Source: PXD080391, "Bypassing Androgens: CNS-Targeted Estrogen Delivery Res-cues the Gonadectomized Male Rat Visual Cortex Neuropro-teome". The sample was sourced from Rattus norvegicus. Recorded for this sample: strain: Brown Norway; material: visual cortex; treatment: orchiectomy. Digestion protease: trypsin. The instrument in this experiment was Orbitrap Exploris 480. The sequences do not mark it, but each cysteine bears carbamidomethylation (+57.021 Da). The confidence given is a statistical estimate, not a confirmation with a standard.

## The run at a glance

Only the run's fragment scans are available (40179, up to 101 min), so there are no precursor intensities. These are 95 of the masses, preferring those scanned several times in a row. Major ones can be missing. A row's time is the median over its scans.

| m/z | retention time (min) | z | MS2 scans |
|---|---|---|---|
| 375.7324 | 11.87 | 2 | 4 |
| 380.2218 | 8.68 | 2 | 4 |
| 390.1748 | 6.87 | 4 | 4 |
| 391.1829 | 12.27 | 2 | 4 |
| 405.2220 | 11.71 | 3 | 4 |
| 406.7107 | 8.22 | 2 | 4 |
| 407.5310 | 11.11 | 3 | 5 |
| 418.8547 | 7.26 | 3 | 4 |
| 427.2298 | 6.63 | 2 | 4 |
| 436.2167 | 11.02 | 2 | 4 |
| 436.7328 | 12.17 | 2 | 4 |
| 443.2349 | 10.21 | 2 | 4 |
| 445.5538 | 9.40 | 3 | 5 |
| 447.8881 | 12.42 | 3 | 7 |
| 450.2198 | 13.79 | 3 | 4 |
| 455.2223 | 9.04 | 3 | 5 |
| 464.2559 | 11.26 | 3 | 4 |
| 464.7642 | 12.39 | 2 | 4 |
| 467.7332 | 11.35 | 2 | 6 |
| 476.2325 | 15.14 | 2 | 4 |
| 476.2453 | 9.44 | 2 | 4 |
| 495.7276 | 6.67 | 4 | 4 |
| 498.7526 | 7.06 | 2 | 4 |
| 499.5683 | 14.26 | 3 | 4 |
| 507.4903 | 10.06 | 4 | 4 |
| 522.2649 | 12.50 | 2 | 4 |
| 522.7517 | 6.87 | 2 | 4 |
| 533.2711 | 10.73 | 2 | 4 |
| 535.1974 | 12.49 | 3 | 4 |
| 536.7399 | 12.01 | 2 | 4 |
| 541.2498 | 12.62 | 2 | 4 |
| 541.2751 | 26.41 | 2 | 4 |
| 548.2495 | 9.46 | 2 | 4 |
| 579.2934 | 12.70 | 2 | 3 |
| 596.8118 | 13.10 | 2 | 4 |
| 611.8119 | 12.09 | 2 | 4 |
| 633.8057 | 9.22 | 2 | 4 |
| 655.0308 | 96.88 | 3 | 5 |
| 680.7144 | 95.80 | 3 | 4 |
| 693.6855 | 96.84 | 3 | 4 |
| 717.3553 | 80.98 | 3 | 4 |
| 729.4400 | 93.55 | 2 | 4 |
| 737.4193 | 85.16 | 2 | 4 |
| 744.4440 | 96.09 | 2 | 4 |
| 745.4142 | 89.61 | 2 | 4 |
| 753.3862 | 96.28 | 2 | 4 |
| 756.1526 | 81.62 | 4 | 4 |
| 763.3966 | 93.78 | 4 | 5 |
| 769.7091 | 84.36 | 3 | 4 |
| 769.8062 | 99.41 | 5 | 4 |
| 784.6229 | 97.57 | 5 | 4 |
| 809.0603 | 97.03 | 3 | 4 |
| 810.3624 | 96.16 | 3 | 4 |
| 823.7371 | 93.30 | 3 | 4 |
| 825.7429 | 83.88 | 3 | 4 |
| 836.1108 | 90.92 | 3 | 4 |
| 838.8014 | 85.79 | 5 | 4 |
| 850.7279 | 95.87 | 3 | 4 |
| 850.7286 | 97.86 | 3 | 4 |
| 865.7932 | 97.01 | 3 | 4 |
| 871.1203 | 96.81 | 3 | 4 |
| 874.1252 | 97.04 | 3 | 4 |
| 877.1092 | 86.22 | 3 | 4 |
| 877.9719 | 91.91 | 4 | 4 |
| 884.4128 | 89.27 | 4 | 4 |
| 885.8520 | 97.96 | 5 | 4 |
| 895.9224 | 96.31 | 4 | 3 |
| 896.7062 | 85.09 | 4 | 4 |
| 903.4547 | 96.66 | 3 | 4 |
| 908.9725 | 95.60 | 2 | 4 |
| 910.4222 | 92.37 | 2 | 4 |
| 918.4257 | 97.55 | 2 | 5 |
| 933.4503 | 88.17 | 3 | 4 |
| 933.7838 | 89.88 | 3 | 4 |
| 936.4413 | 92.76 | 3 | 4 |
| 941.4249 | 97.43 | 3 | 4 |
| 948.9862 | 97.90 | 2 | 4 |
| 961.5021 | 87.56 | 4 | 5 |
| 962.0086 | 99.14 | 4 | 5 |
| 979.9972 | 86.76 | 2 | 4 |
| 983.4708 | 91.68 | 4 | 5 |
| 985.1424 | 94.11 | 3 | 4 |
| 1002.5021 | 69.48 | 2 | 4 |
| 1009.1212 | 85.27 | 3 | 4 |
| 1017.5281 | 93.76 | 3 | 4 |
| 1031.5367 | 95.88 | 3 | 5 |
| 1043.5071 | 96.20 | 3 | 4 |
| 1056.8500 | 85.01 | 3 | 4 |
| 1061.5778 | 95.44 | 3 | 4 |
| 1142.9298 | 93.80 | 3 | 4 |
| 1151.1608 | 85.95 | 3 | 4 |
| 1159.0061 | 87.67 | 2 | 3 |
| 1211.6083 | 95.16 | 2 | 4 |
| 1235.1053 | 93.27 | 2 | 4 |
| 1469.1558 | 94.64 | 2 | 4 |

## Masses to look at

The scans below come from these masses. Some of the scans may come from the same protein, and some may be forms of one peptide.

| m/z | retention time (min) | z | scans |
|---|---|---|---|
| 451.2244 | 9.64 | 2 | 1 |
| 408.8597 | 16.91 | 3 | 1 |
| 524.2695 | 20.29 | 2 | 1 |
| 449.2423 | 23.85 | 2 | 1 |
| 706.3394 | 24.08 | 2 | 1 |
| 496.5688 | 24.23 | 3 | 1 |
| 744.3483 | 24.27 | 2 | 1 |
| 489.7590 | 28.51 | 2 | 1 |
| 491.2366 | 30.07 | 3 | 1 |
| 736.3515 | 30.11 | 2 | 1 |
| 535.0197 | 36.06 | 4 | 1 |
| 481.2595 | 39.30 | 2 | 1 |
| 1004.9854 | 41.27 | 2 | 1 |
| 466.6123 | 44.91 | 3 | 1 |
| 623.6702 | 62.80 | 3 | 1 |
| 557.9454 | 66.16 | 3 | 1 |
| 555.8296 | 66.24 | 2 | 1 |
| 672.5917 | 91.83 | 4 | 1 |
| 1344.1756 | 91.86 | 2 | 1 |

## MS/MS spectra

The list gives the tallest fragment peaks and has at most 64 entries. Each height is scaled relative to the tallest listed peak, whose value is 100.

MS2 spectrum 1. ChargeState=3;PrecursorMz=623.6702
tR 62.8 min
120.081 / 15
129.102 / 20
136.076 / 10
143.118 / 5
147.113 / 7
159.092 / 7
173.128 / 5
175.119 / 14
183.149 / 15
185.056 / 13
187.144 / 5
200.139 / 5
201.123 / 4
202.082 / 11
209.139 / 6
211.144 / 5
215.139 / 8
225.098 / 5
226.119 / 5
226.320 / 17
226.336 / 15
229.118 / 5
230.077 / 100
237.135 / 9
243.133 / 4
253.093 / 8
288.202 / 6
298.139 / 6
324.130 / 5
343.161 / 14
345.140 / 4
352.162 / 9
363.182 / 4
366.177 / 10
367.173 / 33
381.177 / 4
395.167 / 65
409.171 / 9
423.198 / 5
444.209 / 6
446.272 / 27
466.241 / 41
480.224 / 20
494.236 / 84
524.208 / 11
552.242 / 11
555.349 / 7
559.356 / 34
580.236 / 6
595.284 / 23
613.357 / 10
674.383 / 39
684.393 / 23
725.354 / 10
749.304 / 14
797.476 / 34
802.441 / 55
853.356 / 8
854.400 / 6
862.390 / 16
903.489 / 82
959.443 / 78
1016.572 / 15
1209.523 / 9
Rank 1: IAKELEIIPLQRDDES, highly likely, 90%
Marked peaks: 749.304 -> y6, 862.390 -> y7, 959.443 -> y8, 480.224 -> y8(2+), 555.349 -> b5, 684.393 -> b6, 797.476 -> b7
Further peaks fit a co-eluting peptide: DNLTQDLGTLR (2+, m/z 623.32): 175.119 -> y1, 230.077 -> b2, 288.202 -> y2, 343.161 -> b3, 444.209 -> b4, 446.272 -> y4, 559.356 -> y5, 674.383 -> y6, 802.441 -> y7, 903.489 -> y8, 1016.572 -> y9

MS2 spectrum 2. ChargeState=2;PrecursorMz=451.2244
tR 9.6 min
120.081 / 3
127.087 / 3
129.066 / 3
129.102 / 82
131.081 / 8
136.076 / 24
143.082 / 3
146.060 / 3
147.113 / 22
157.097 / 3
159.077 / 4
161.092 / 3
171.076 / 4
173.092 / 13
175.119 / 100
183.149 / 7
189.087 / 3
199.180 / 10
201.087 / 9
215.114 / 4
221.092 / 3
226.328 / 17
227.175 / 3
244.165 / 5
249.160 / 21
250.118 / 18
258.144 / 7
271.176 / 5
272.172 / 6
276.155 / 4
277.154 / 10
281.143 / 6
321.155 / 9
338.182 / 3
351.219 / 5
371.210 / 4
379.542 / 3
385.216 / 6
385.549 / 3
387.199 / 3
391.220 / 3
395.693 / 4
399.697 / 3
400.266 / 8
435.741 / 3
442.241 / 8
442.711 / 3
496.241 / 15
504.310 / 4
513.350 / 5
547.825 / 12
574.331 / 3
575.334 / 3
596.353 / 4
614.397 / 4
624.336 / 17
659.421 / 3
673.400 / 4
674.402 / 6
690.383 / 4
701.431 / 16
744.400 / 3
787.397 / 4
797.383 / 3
Rank 1: NYKGYEK, almost certain, 99%
Marked peaks: 147.113 -> y1, 276.155 -> y2, 496.241 -> y4, 624.336 -> y5, 787.397 -> y6, 129.102 -> y1-H2O, 258.144 -> y2-H2O, 250.118 -> a2, 442.711 -> parent-NH3(2+), 136.076 -> imm(Y)

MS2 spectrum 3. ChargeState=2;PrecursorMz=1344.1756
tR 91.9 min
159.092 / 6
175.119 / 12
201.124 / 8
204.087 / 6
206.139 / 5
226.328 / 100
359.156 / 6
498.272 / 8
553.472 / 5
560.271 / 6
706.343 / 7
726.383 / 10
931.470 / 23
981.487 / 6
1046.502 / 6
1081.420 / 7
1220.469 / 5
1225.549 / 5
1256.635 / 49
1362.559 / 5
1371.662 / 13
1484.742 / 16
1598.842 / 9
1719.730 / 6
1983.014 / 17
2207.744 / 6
Rank 1: TVFTEQPTWIIDPIDGTTNFVHR, highly likely, 90%
Marked peaks: 175.119 -> y1, 931.470 -> y8, 1046.502 -> y9, 1256.635 -> y11, 1371.662 -> y12, 1484.742 -> y13, 201.124 -> b2, 706.343 -> b6, 560.271 -> b5-H2O, 359.156 -> TEQ internal, 498.272 -> PTWI internal, 726.383 -> PTWIID internal, 159.092 -> imm(W)

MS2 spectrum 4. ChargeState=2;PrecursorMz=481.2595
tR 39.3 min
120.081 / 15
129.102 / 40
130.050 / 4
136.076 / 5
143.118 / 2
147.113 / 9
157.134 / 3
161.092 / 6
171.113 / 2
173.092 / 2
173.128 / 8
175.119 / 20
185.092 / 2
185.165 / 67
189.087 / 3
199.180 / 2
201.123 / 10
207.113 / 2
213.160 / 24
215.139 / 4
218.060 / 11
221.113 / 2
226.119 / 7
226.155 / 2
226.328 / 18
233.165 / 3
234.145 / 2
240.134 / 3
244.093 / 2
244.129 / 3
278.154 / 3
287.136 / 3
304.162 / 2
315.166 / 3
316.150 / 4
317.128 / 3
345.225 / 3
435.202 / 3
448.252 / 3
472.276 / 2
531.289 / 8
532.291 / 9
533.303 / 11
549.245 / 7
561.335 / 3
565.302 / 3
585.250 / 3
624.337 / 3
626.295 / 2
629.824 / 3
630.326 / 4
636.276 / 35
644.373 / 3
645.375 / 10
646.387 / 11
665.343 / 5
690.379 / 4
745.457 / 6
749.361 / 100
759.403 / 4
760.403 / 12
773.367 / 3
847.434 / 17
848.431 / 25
Rank 1: IVLSNMER, almost certain, 99%
Marked peaks: 175.119 -> y1, 304.162 -> y2, 435.202 -> y3, 549.245 -> y4, 636.276 -> y5, 749.361 -> y6, 848.431 -> y7, 213.160 -> b2, 287.136 -> y2-NH3, 185.165 -> a2, 315.166 -> LSN internal
Further peaks fit a co-eluting peptide: LSDIGEGIR (2+, m/z 480.26): 201.123 -> b2, 316.150 -> b3, 345.225 -> y3, 531.289 -> y5, 644.373 -> y6, 759.403 -> y7

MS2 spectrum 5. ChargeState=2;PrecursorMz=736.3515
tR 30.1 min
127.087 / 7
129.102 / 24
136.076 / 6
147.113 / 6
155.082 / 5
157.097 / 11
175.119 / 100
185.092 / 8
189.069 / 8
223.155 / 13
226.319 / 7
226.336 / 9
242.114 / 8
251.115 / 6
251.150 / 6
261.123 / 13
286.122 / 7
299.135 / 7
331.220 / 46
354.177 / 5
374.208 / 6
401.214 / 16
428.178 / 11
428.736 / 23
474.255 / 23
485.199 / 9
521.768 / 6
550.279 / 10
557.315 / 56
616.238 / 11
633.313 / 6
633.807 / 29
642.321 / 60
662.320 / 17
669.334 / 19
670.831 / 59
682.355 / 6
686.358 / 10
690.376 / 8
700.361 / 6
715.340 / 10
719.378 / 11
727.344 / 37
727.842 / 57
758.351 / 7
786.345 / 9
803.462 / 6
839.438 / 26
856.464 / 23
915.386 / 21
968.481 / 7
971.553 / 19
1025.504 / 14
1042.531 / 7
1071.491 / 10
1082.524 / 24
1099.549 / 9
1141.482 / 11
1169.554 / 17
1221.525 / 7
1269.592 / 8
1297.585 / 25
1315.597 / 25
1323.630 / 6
Rank 1: MGPSGGEGIEPERR, almost certain, 99%
Marked peaks: 175.119 -> y1, 331.220 -> y2, 557.315 -> y4, 686.358 -> y5, 856.464 -> y7, 428.736 -> y7(2+), 1042.531 -> y9, 521.768 -> y9(2+), 1099.549 -> y10, 550.279 -> y10(2+), 642.321 -> y12(2+), 670.831 -> y13(2+), 189.069 -> b2, 286.122 -> b3, 616.238 -> b7, 786.345 -> b9, 915.386 -> b10, 1141.482 -> b12, 1297.585 -> b13, 669.334 -> y5-NH3, 839.438 -> y7-NH3, 968.481 -> y8-NH3, 1025.504 -> y9-NH3, 1082.524 -> y10-NH3, 1169.554 -> y11-NH3, 633.313 -> y12-H2O(2+), 633.807 -> y12-NH3(2+), 1323.630 -> y13-NH3, 662.320 -> y13-NH3(2+), 758.351 -> a9, 1269.592 -> a13, 727.344 -> parent-H2O(2+), 727.842 -> parent-NH3(2+), 127.087 -> GP-CO internal, 155.082 -> GP internal, 157.097 -> PS-CO internal, 185.092 -> PS internal, 242.114 -> GPS internal, 299.135 -> GPSG internal, 428.178 -> PSGGE internal, 485.199 -> PSGGEG internal

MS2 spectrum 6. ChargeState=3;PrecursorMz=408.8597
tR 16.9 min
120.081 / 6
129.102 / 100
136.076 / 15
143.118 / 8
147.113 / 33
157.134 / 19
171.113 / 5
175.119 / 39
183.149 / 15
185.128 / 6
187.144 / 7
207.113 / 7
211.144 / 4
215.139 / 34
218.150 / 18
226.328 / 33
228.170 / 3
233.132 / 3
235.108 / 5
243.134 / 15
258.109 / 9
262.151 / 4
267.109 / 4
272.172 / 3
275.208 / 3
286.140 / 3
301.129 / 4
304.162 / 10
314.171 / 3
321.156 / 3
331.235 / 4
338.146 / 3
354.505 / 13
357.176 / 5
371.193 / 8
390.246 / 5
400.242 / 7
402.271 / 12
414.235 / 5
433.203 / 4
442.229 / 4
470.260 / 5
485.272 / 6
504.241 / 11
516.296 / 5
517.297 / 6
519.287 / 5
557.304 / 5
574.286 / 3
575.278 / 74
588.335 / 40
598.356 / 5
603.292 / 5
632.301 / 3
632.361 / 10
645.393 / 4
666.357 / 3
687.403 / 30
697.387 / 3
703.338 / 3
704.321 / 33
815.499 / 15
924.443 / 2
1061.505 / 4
Rank 1: YHEEFEKSR, highly likely, 90%
Marked peaks: 175.119 -> y1, 262.151 -> y2, 390.246 -> y3, 519.287 -> y4, 666.357 -> y5, 924.443 -> y7, 1061.505 -> y8, 354.505 -> y8(3+), 301.129 -> b2, 120.081 -> imm(F), 136.076 -> imm(Y)
Further peaks fit a co-eluting peptide: KVADALAK (2+, m/z 408.25): 147.113 -> y1, 218.150 -> y2, 228.170 -> b2, 331.235 -> y3, 402.271 -> y4, 414.235 -> b4, 485.272 -> b5, 517.297 -> y5, 588.335 -> y6, 598.356 -> b6, 687.403 -> y7

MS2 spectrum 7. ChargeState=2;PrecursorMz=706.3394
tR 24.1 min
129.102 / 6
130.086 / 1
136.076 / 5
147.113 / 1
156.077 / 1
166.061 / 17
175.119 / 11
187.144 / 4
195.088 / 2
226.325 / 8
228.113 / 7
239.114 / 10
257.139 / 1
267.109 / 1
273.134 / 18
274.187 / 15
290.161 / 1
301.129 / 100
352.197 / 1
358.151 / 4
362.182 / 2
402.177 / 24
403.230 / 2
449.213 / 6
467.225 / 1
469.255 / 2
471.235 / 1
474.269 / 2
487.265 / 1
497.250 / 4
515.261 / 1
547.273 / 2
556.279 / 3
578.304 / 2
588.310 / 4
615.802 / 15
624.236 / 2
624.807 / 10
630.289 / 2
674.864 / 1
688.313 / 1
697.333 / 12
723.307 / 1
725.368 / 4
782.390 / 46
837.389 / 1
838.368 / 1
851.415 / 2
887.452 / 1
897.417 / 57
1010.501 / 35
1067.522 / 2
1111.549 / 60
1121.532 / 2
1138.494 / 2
Rank 1: none found

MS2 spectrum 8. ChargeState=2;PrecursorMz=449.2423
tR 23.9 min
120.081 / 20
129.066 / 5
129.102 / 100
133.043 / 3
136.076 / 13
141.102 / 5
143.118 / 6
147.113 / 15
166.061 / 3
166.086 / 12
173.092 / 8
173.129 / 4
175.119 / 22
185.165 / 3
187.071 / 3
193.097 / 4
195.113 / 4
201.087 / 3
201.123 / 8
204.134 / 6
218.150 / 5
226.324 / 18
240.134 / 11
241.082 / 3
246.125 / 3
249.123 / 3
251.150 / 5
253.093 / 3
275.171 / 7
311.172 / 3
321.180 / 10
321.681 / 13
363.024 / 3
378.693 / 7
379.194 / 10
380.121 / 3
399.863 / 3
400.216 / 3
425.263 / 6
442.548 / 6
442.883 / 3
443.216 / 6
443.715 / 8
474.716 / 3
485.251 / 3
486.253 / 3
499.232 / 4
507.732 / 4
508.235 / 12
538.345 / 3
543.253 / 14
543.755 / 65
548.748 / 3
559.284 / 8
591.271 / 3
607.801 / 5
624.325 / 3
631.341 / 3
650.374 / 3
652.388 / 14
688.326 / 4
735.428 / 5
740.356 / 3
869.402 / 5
Rank 1: LGDHSLQK, highly likely, 90%
Marked peaks: 147.113 -> y1, 275.171 -> y2, 129.102 -> y1-H2O, 143.118 -> a2

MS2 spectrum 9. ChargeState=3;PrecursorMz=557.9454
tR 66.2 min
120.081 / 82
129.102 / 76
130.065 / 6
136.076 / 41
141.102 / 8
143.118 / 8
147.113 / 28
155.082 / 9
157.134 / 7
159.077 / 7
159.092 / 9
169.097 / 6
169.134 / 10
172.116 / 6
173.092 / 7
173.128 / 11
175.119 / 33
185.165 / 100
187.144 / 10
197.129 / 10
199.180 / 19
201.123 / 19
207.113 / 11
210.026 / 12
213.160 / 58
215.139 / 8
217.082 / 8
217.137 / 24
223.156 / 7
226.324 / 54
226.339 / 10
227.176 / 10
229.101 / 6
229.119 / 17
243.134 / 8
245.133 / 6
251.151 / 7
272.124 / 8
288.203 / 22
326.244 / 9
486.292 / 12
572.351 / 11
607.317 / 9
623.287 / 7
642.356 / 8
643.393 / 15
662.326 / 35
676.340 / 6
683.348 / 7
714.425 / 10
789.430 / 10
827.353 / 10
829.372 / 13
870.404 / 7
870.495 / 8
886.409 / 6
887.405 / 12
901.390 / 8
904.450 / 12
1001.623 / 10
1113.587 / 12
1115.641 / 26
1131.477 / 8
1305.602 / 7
Rank 1: QGPTDEAQMAAAAALAR, highly likely, 90%
Marked peaks: 175.119 -> y1, 572.351 -> y6, 643.393 -> y7, 714.425 -> y8, 827.353 -> b8

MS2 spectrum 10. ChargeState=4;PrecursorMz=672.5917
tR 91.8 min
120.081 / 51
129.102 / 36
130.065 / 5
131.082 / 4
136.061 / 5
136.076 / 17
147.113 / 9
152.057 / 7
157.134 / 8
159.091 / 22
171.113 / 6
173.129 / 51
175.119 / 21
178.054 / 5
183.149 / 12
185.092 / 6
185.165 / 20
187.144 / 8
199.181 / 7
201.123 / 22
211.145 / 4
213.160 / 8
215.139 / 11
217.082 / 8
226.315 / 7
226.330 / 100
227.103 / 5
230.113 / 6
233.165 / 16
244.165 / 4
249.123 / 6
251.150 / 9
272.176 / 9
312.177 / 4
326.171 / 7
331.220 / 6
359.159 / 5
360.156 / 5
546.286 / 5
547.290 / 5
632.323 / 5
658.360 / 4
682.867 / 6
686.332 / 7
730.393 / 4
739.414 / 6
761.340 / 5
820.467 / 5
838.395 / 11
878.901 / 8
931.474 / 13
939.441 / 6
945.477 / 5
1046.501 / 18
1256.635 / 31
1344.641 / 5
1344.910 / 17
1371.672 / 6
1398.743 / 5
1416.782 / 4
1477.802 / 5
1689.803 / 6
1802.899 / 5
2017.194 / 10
The same neutral mass as scan 3, in a different charge state and at about the same time. Recurring here: scan 3's b2, y1, y8, y9, y11 and y12.
Rank 1: TVFTEQPTWIIDPIDGTTNFVHR, highly likely, 90%
Marked peaks: 175.119 -> y1, 312.177 -> y2, 931.474 -> y8, 1046.501 -> y9, 1256.635 -> y11, 1371.672 -> y12, 686.332 -> y12(2+), 201.123 -> b2, 173.129 -> a2, 326.171 -> IDP internal, 120.081 -> imm(F), 159.091 -> imm(W)

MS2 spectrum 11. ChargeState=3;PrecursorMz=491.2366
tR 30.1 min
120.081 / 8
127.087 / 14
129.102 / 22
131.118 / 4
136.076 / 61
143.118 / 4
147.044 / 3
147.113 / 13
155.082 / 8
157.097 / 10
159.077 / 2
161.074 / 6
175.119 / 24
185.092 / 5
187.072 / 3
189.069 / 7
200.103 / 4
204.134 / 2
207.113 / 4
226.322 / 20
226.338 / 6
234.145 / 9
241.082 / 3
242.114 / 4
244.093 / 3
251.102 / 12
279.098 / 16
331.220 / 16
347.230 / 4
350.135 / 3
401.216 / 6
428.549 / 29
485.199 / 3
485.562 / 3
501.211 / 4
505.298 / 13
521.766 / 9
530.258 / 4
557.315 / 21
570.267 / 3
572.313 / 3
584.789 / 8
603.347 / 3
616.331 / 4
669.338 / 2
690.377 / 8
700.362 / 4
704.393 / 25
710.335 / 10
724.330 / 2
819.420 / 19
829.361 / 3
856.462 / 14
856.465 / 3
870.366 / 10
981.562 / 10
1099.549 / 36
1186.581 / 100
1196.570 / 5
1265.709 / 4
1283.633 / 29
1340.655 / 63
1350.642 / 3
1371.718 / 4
Same neutral mass as scan 5, at another charge and at about the same time. The peaks in common include that scan's b2, y1, y2, y4, y7, y9(2+) and y10.
Rank 1: MGPSGGEGIEPERR, almost certain, 99%
Marked peaks: 175.119 -> y1, 331.220 -> y2, 557.315 -> y4, 856.462 -> y7, 521.766 -> y9(2+), 1099.549 -> y10, 1186.581 -> y11, 1283.633 -> y12, 428.549 -> y12(3+), 1340.655 -> y13, 189.069 -> b2, 669.338 -> y5-NH3, 584.789 -> y11-H2O(2+), 161.074 -> a2, 485.562 -> parent-NH3(3+), 127.087 -> GP-CO internal, 155.082 -> GP internal, 157.097 -> PS-CO internal, 159.077 -> GE-CO internal, 185.092 -> PS internal, 187.072 -> GE internal, 242.114 -> GPS internal, 244.093 -> GGE internal, 485.199 -> PSGGEG internal

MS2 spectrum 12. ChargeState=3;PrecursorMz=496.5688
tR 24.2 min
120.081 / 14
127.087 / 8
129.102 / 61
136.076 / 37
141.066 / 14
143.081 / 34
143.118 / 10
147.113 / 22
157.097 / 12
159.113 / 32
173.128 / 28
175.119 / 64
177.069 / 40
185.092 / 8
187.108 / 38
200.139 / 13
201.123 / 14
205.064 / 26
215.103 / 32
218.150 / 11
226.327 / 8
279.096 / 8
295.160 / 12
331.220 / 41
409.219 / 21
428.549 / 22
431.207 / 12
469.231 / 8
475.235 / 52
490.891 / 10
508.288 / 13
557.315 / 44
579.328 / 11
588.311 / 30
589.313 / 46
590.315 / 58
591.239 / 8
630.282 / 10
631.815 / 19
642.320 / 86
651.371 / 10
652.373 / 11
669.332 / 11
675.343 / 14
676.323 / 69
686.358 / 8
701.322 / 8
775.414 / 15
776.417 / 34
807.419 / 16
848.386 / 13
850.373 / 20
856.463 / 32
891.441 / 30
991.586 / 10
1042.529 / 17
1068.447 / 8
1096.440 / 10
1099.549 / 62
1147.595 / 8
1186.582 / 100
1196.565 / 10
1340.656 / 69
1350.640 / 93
Relative to scan 5, this peptide measures about 16.00 Da heavier. Shared peaks include that scan's y1, y2, y4, y5, y7, y9, y10 and y12(2+). Moved by the same mass: that scan's b2 to 205.064.
Rank 1: M(+15.99)GPSGGEGIEPERR, almost certain, 99%
Marked peaks: 175.119 -> y1, 331.220 -> y2, 557.315 -> y4, 686.358 -> y5, 856.463 -> y7, 1042.529 -> y9, 1099.549 -> y10, 1186.582 -> y11, 642.320 -> y12(2+), 428.549 -> y12(3+), 1340.656 -> y13, 205.064 -> b2, 669.332 -> y5-NH3, 141.066 -> b2-CH4SO, 177.069 -> a2, 475.235 -> parent-CH4SO(3+), 490.891 -> parent-NH3(3+), 469.231 -> IEPE internal
Further peaks fit a co-eluting peptide: KHNNCM(+15.99)ASHLTPAVYAR (4+, m/z 497.24): 409.219 -> y3, 508.288 -> y4, 579.328 -> y5, 1096.440 -> b9

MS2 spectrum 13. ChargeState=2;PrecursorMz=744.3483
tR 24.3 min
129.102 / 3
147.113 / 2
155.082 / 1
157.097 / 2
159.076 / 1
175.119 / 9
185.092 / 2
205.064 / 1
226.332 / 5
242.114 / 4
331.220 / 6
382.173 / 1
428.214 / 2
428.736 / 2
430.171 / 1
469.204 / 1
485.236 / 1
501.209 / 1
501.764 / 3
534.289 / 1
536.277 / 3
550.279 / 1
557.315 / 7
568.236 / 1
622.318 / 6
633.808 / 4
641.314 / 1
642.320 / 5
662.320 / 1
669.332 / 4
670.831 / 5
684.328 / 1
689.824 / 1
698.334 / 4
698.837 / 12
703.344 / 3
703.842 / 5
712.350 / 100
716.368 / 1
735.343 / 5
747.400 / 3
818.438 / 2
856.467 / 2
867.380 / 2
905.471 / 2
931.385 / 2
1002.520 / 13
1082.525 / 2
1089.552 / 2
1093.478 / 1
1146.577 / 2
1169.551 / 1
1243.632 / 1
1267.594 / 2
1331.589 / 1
Same neutral mass as scan 12, at another charge and at about the same time. Shared peaks include that scan's b2, y1, y2, y4, y7 and y12(2+).
Rank 1: M(+15.99)GPSGGEGIEPERR, almost certain, 99%
Marked peaks: 175.119 -> y1, 331.220 -> y2, 557.315 -> y4, 856.467 -> y7, 428.736 -> y7(2+), 550.279 -> y10(2+), 642.320 -> y12(2+), 670.831 -> y13(2+), 205.064 -> b2, 931.385 -> b10, 669.332 -> y5-NH3, 1082.525 -> y10-NH3, 1169.551 -> y11-NH3, 633.808 -> y12-NH3(2+), 662.320 -> y13-NH3(2+), 382.173 -> b5-CH4SO, 568.236 -> b7-CH4SO, 867.380 -> b10-CH4SO, 1093.478 -> b12-CH4SO, 712.350 -> parent-CH4SO(2+), 735.343 -> parent-H2O(2+), 242.114 -> GPS internal

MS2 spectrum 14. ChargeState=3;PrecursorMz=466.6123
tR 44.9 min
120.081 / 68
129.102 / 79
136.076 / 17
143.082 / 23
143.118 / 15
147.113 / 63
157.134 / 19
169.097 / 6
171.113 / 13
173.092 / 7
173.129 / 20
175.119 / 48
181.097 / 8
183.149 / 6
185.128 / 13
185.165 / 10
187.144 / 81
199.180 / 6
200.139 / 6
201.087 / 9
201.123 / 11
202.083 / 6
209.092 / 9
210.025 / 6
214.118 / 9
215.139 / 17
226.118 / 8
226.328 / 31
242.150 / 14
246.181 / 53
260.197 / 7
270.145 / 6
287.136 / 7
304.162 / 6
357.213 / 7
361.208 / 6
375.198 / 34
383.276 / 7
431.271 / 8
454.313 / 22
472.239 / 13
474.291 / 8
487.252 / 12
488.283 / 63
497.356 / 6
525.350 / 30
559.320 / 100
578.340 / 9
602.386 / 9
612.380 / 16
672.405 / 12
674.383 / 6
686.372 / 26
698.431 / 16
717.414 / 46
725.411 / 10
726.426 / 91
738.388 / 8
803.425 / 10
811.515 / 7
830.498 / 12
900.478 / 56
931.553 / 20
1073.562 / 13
Rank 1: RIIAASNIALAER, almost certain, 99%
Marked peaks: 175.119 -> y1, 304.162 -> y2, 375.198 -> y3, 488.283 -> y4, 559.320 -> y5, 672.405 -> y6, 383.276 -> b3, 454.313 -> b4, 525.350 -> b5, 612.380 -> b6, 726.426 -> b7, 287.136 -> y2-NH3, 497.356 -> a5, 698.431 -> a7

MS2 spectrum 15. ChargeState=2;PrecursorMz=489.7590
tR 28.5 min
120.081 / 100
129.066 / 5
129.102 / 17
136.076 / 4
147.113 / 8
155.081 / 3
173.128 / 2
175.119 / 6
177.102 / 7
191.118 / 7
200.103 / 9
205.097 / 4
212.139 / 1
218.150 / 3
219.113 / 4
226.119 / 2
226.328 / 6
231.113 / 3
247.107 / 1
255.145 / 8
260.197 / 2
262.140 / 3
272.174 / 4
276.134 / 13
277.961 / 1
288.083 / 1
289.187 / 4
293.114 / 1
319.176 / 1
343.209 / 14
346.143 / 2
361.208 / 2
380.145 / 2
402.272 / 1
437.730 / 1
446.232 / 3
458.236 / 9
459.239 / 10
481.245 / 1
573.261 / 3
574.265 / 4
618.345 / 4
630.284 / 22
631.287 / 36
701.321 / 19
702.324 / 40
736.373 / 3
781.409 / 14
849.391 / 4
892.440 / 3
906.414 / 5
Rank 1: NKMDVMIK, highly likely, 90%
Marked peaks: 147.113 -> y1, 260.197 -> y2, 736.373 -> y6, 129.102 -> y1-H2O, 226.119 -> b2-NH3, 701.321 -> b6-H2O, 481.245 -> parent-NH3(2+)
Further peaks fit a co-eluting peptide: AQYESLAAK (2+, m/z 490.76): 200.103 -> b2, 218.150 -> y2, 289.187 -> y3, 402.272 -> y4, 618.345 -> y6, 781.409 -> y7

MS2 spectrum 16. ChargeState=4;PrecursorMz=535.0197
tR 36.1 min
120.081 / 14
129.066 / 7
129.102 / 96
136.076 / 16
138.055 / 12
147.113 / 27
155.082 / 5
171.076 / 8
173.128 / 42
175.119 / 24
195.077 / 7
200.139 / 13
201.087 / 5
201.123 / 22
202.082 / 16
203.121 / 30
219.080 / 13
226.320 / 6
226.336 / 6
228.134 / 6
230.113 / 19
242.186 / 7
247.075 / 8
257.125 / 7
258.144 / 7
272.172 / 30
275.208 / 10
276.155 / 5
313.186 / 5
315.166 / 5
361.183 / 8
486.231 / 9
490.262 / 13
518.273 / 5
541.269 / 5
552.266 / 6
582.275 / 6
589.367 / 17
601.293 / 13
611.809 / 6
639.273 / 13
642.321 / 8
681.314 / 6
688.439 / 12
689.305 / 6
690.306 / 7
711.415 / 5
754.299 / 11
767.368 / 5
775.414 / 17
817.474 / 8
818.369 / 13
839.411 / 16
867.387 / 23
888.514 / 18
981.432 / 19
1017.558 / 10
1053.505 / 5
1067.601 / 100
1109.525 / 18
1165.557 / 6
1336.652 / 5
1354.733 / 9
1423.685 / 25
Rank 1: KTQDQISNIKYHEEFEK, almost certain, 99%
Marked peaks: 147.113 -> y1, 276.155 -> y2, 552.266 -> y4, 681.314 -> y5, 818.369 -> y6, 981.432 -> y7, 1109.525 -> y8, 611.809 -> y9(2+), 1336.652 -> y10, 1423.685 -> y11, 601.293 -> b5, 129.102 -> y1-H2O, 258.144 -> y2-H2O, 120.081 -> imm(F), 136.076 -> imm(Y)

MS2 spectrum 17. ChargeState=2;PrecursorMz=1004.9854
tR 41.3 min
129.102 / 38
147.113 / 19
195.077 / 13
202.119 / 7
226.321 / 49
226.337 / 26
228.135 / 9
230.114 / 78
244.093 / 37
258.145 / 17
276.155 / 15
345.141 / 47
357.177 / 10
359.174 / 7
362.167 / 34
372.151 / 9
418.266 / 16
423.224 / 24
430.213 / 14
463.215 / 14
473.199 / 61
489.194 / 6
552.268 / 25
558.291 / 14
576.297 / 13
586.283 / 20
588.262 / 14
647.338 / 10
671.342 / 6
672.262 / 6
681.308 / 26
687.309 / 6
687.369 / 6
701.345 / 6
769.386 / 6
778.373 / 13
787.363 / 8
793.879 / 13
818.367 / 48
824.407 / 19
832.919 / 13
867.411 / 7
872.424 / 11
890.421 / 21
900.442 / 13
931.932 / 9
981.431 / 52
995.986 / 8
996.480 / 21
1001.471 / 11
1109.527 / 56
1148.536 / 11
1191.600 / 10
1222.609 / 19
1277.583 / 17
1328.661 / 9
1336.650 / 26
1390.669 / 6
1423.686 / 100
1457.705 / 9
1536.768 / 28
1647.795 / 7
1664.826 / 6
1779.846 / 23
Relative to scan 16, the neutral mass is about 128.09 Da lighter. The peaks in common include that scan's y2, y4, y5, y6, y7, y8, y10 and y11. Moved by the same mass: scan 16's b5 to 473.199 (b4 here).
Rank 1: TQDQISNIKYHEEFEK, almost certain, 99%
Marked peaks: 147.113 -> y1, 276.155 -> y2, 423.224 -> y3, 552.268 -> y4, 681.308 -> y5, 818.367 -> y6, 981.431 -> y7, 1109.527 -> y8, 1222.609 -> y9, 1336.650 -> y10, 1423.686 -> y11, 1536.768 -> y12, 1664.826 -> y13, 832.919 -> y13(2+), 1779.846 -> y14, 230.114 -> b2, 345.141 -> b3, 473.199 -> b4, 586.283 -> b5, 787.363 -> b7, 900.442 -> b8, 1191.600 -> b10, 1328.661 -> b11, 1457.705 -> b12, 793.879 -> b13(2+), 867.411 -> b14(2+), 931.932 -> b15(2+), 129.102 -> y1-H2O, 258.145 -> y2-H2O, 1647.795 -> y13-NH3, 824.407 -> y13-NH3(2+), 202.119 -> a2, 558.291 -> a5, 995.986 -> parent-H2O(2+), 996.480 -> parent-NH3(2+), 228.135 -> NI internal, 244.093 -> QD internal, 357.177 -> DQI internal, 372.151 -> QDQ internal

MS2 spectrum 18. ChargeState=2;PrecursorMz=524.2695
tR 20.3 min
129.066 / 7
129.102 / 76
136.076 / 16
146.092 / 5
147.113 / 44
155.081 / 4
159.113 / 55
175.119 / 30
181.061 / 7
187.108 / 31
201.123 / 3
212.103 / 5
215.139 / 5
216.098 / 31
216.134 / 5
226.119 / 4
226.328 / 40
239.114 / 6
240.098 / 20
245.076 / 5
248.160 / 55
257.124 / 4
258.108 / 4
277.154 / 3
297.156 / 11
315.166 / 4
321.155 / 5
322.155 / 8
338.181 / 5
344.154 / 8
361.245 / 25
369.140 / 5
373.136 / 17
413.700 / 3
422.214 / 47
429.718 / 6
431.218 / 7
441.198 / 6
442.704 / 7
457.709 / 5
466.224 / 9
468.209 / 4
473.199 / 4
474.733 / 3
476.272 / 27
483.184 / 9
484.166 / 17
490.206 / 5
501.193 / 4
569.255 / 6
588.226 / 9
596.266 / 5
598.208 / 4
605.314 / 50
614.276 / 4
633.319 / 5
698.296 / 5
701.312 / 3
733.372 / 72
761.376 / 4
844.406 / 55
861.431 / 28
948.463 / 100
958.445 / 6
Rank 1: VSQQEDITK, almost certain, 99%
Marked peaks: 147.113 -> y1, 248.160 -> y2, 361.245 -> y3, 476.272 -> y4, 605.314 -> y5, 733.372 -> y6, 861.431 -> y7, 431.218 -> y7(2+), 948.463 -> y8, 474.733 -> y8(2+), 187.108 -> b2, 315.166 -> b3, 129.102 -> y1-H2O, 844.406 -> y7-NH3, 422.214 -> y7-H2O(2+), 466.224 -> y8-NH3(2+), 297.156 -> b3-H2O, 159.113 -> a2, 215.139 -> IT internal, 216.098 -> SQ internal, 240.098 -> QE-H2O internal, 245.076 -> ED internal, 257.124 -> QQ internal, 258.108 -> QE internal, 344.154 -> SQQ internal, 373.136 -> QED internal, 473.199 -> SQQE internal, 501.193 -> QQED internal

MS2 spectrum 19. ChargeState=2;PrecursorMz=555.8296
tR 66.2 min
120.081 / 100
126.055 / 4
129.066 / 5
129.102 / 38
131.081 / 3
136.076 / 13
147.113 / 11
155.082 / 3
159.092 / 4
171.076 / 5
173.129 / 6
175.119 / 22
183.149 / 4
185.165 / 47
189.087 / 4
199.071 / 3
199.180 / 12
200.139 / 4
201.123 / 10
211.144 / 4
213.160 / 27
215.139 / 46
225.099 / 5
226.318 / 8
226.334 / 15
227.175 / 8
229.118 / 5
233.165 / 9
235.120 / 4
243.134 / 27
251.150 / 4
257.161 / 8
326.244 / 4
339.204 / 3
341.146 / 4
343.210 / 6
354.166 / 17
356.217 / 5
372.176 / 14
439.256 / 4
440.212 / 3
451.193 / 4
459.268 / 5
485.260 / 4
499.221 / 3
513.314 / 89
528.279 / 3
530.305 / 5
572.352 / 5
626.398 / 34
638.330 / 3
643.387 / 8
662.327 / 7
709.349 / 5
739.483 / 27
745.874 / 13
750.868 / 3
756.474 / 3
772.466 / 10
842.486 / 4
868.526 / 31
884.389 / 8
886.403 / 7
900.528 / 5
Rank 1: ELEIIPLQR, almost certain, 99%
Marked peaks: 175.119 -> y1, 513.314 -> y4, 257.161 -> y4(2+), 626.398 -> y5, 739.483 -> y6, 868.526 -> y7, 243.134 -> b2, 372.176 -> b3, 485.260 -> b4, 354.166 -> b3-H2O, 215.139 -> a2, 339.204 -> PLQ internal, 356.217 -> LEI internal

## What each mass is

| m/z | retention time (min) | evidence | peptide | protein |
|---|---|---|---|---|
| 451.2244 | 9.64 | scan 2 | NYKGYEK | Lasp1 |
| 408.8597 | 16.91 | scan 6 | YHEEFEKSR | Lasp1 |
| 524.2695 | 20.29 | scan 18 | VSQQEDITK | Impa1 |
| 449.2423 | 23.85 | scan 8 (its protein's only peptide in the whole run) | LGDHSLQK | Klk8 (rests on one peptide) |
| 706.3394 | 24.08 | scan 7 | unlabelled | - |
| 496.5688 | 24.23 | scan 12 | M(+15.99)GPSGGEGIEPERR | Lasp1 |
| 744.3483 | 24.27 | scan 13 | M(+15.99)GPSGGEGIEPERR | Lasp1 |
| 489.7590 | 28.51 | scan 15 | NKMDVMIK | Impa1 |
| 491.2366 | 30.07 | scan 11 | MGPSGGEGIEPERR | Lasp1 |
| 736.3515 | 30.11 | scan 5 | MGPSGGEGIEPERR | Lasp1 |
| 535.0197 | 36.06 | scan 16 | KTQDQISNIKYHEEFEK | Lasp1 |
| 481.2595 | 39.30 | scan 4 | IVLSNMER | Impa1 |
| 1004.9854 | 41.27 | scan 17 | TQDQISNIKYHEEFEK | Lasp1 |
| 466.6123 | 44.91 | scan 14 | RIIAASNIALAER | Impa1 |
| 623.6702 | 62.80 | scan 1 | IAKELEIIPLQRDDES | Impa1 |
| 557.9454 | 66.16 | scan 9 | QGPTDEAQMAAAAALAR | Ubxn6 |
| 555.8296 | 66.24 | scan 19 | ELEIIPLQR | Impa1 |
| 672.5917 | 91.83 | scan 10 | TVFTEQPTWIIDPIDGTTNFVHR | Impa1 |
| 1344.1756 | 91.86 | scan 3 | TVFTEQPTWIIDPIDGTTNFVHR | Impa1 |

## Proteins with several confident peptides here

- Scans 1, 3, 4, 10, 14, 15, 18 and 19: 7 peptides of Inositol monophosphatase 1 (Impa1, P97697). These scans cover residues 29-36, 79-101, 148-156, 174-181 and 249-277 of its 277 residues.
- Scans 2, 5, 6, 11, 12, 13, 16 and 17: 5 peptides of LIM and SH3 domain protein 1 (Lasp1, Q99MZ8). These scans cover residues 43-49 and 112-144 of its 263 residues.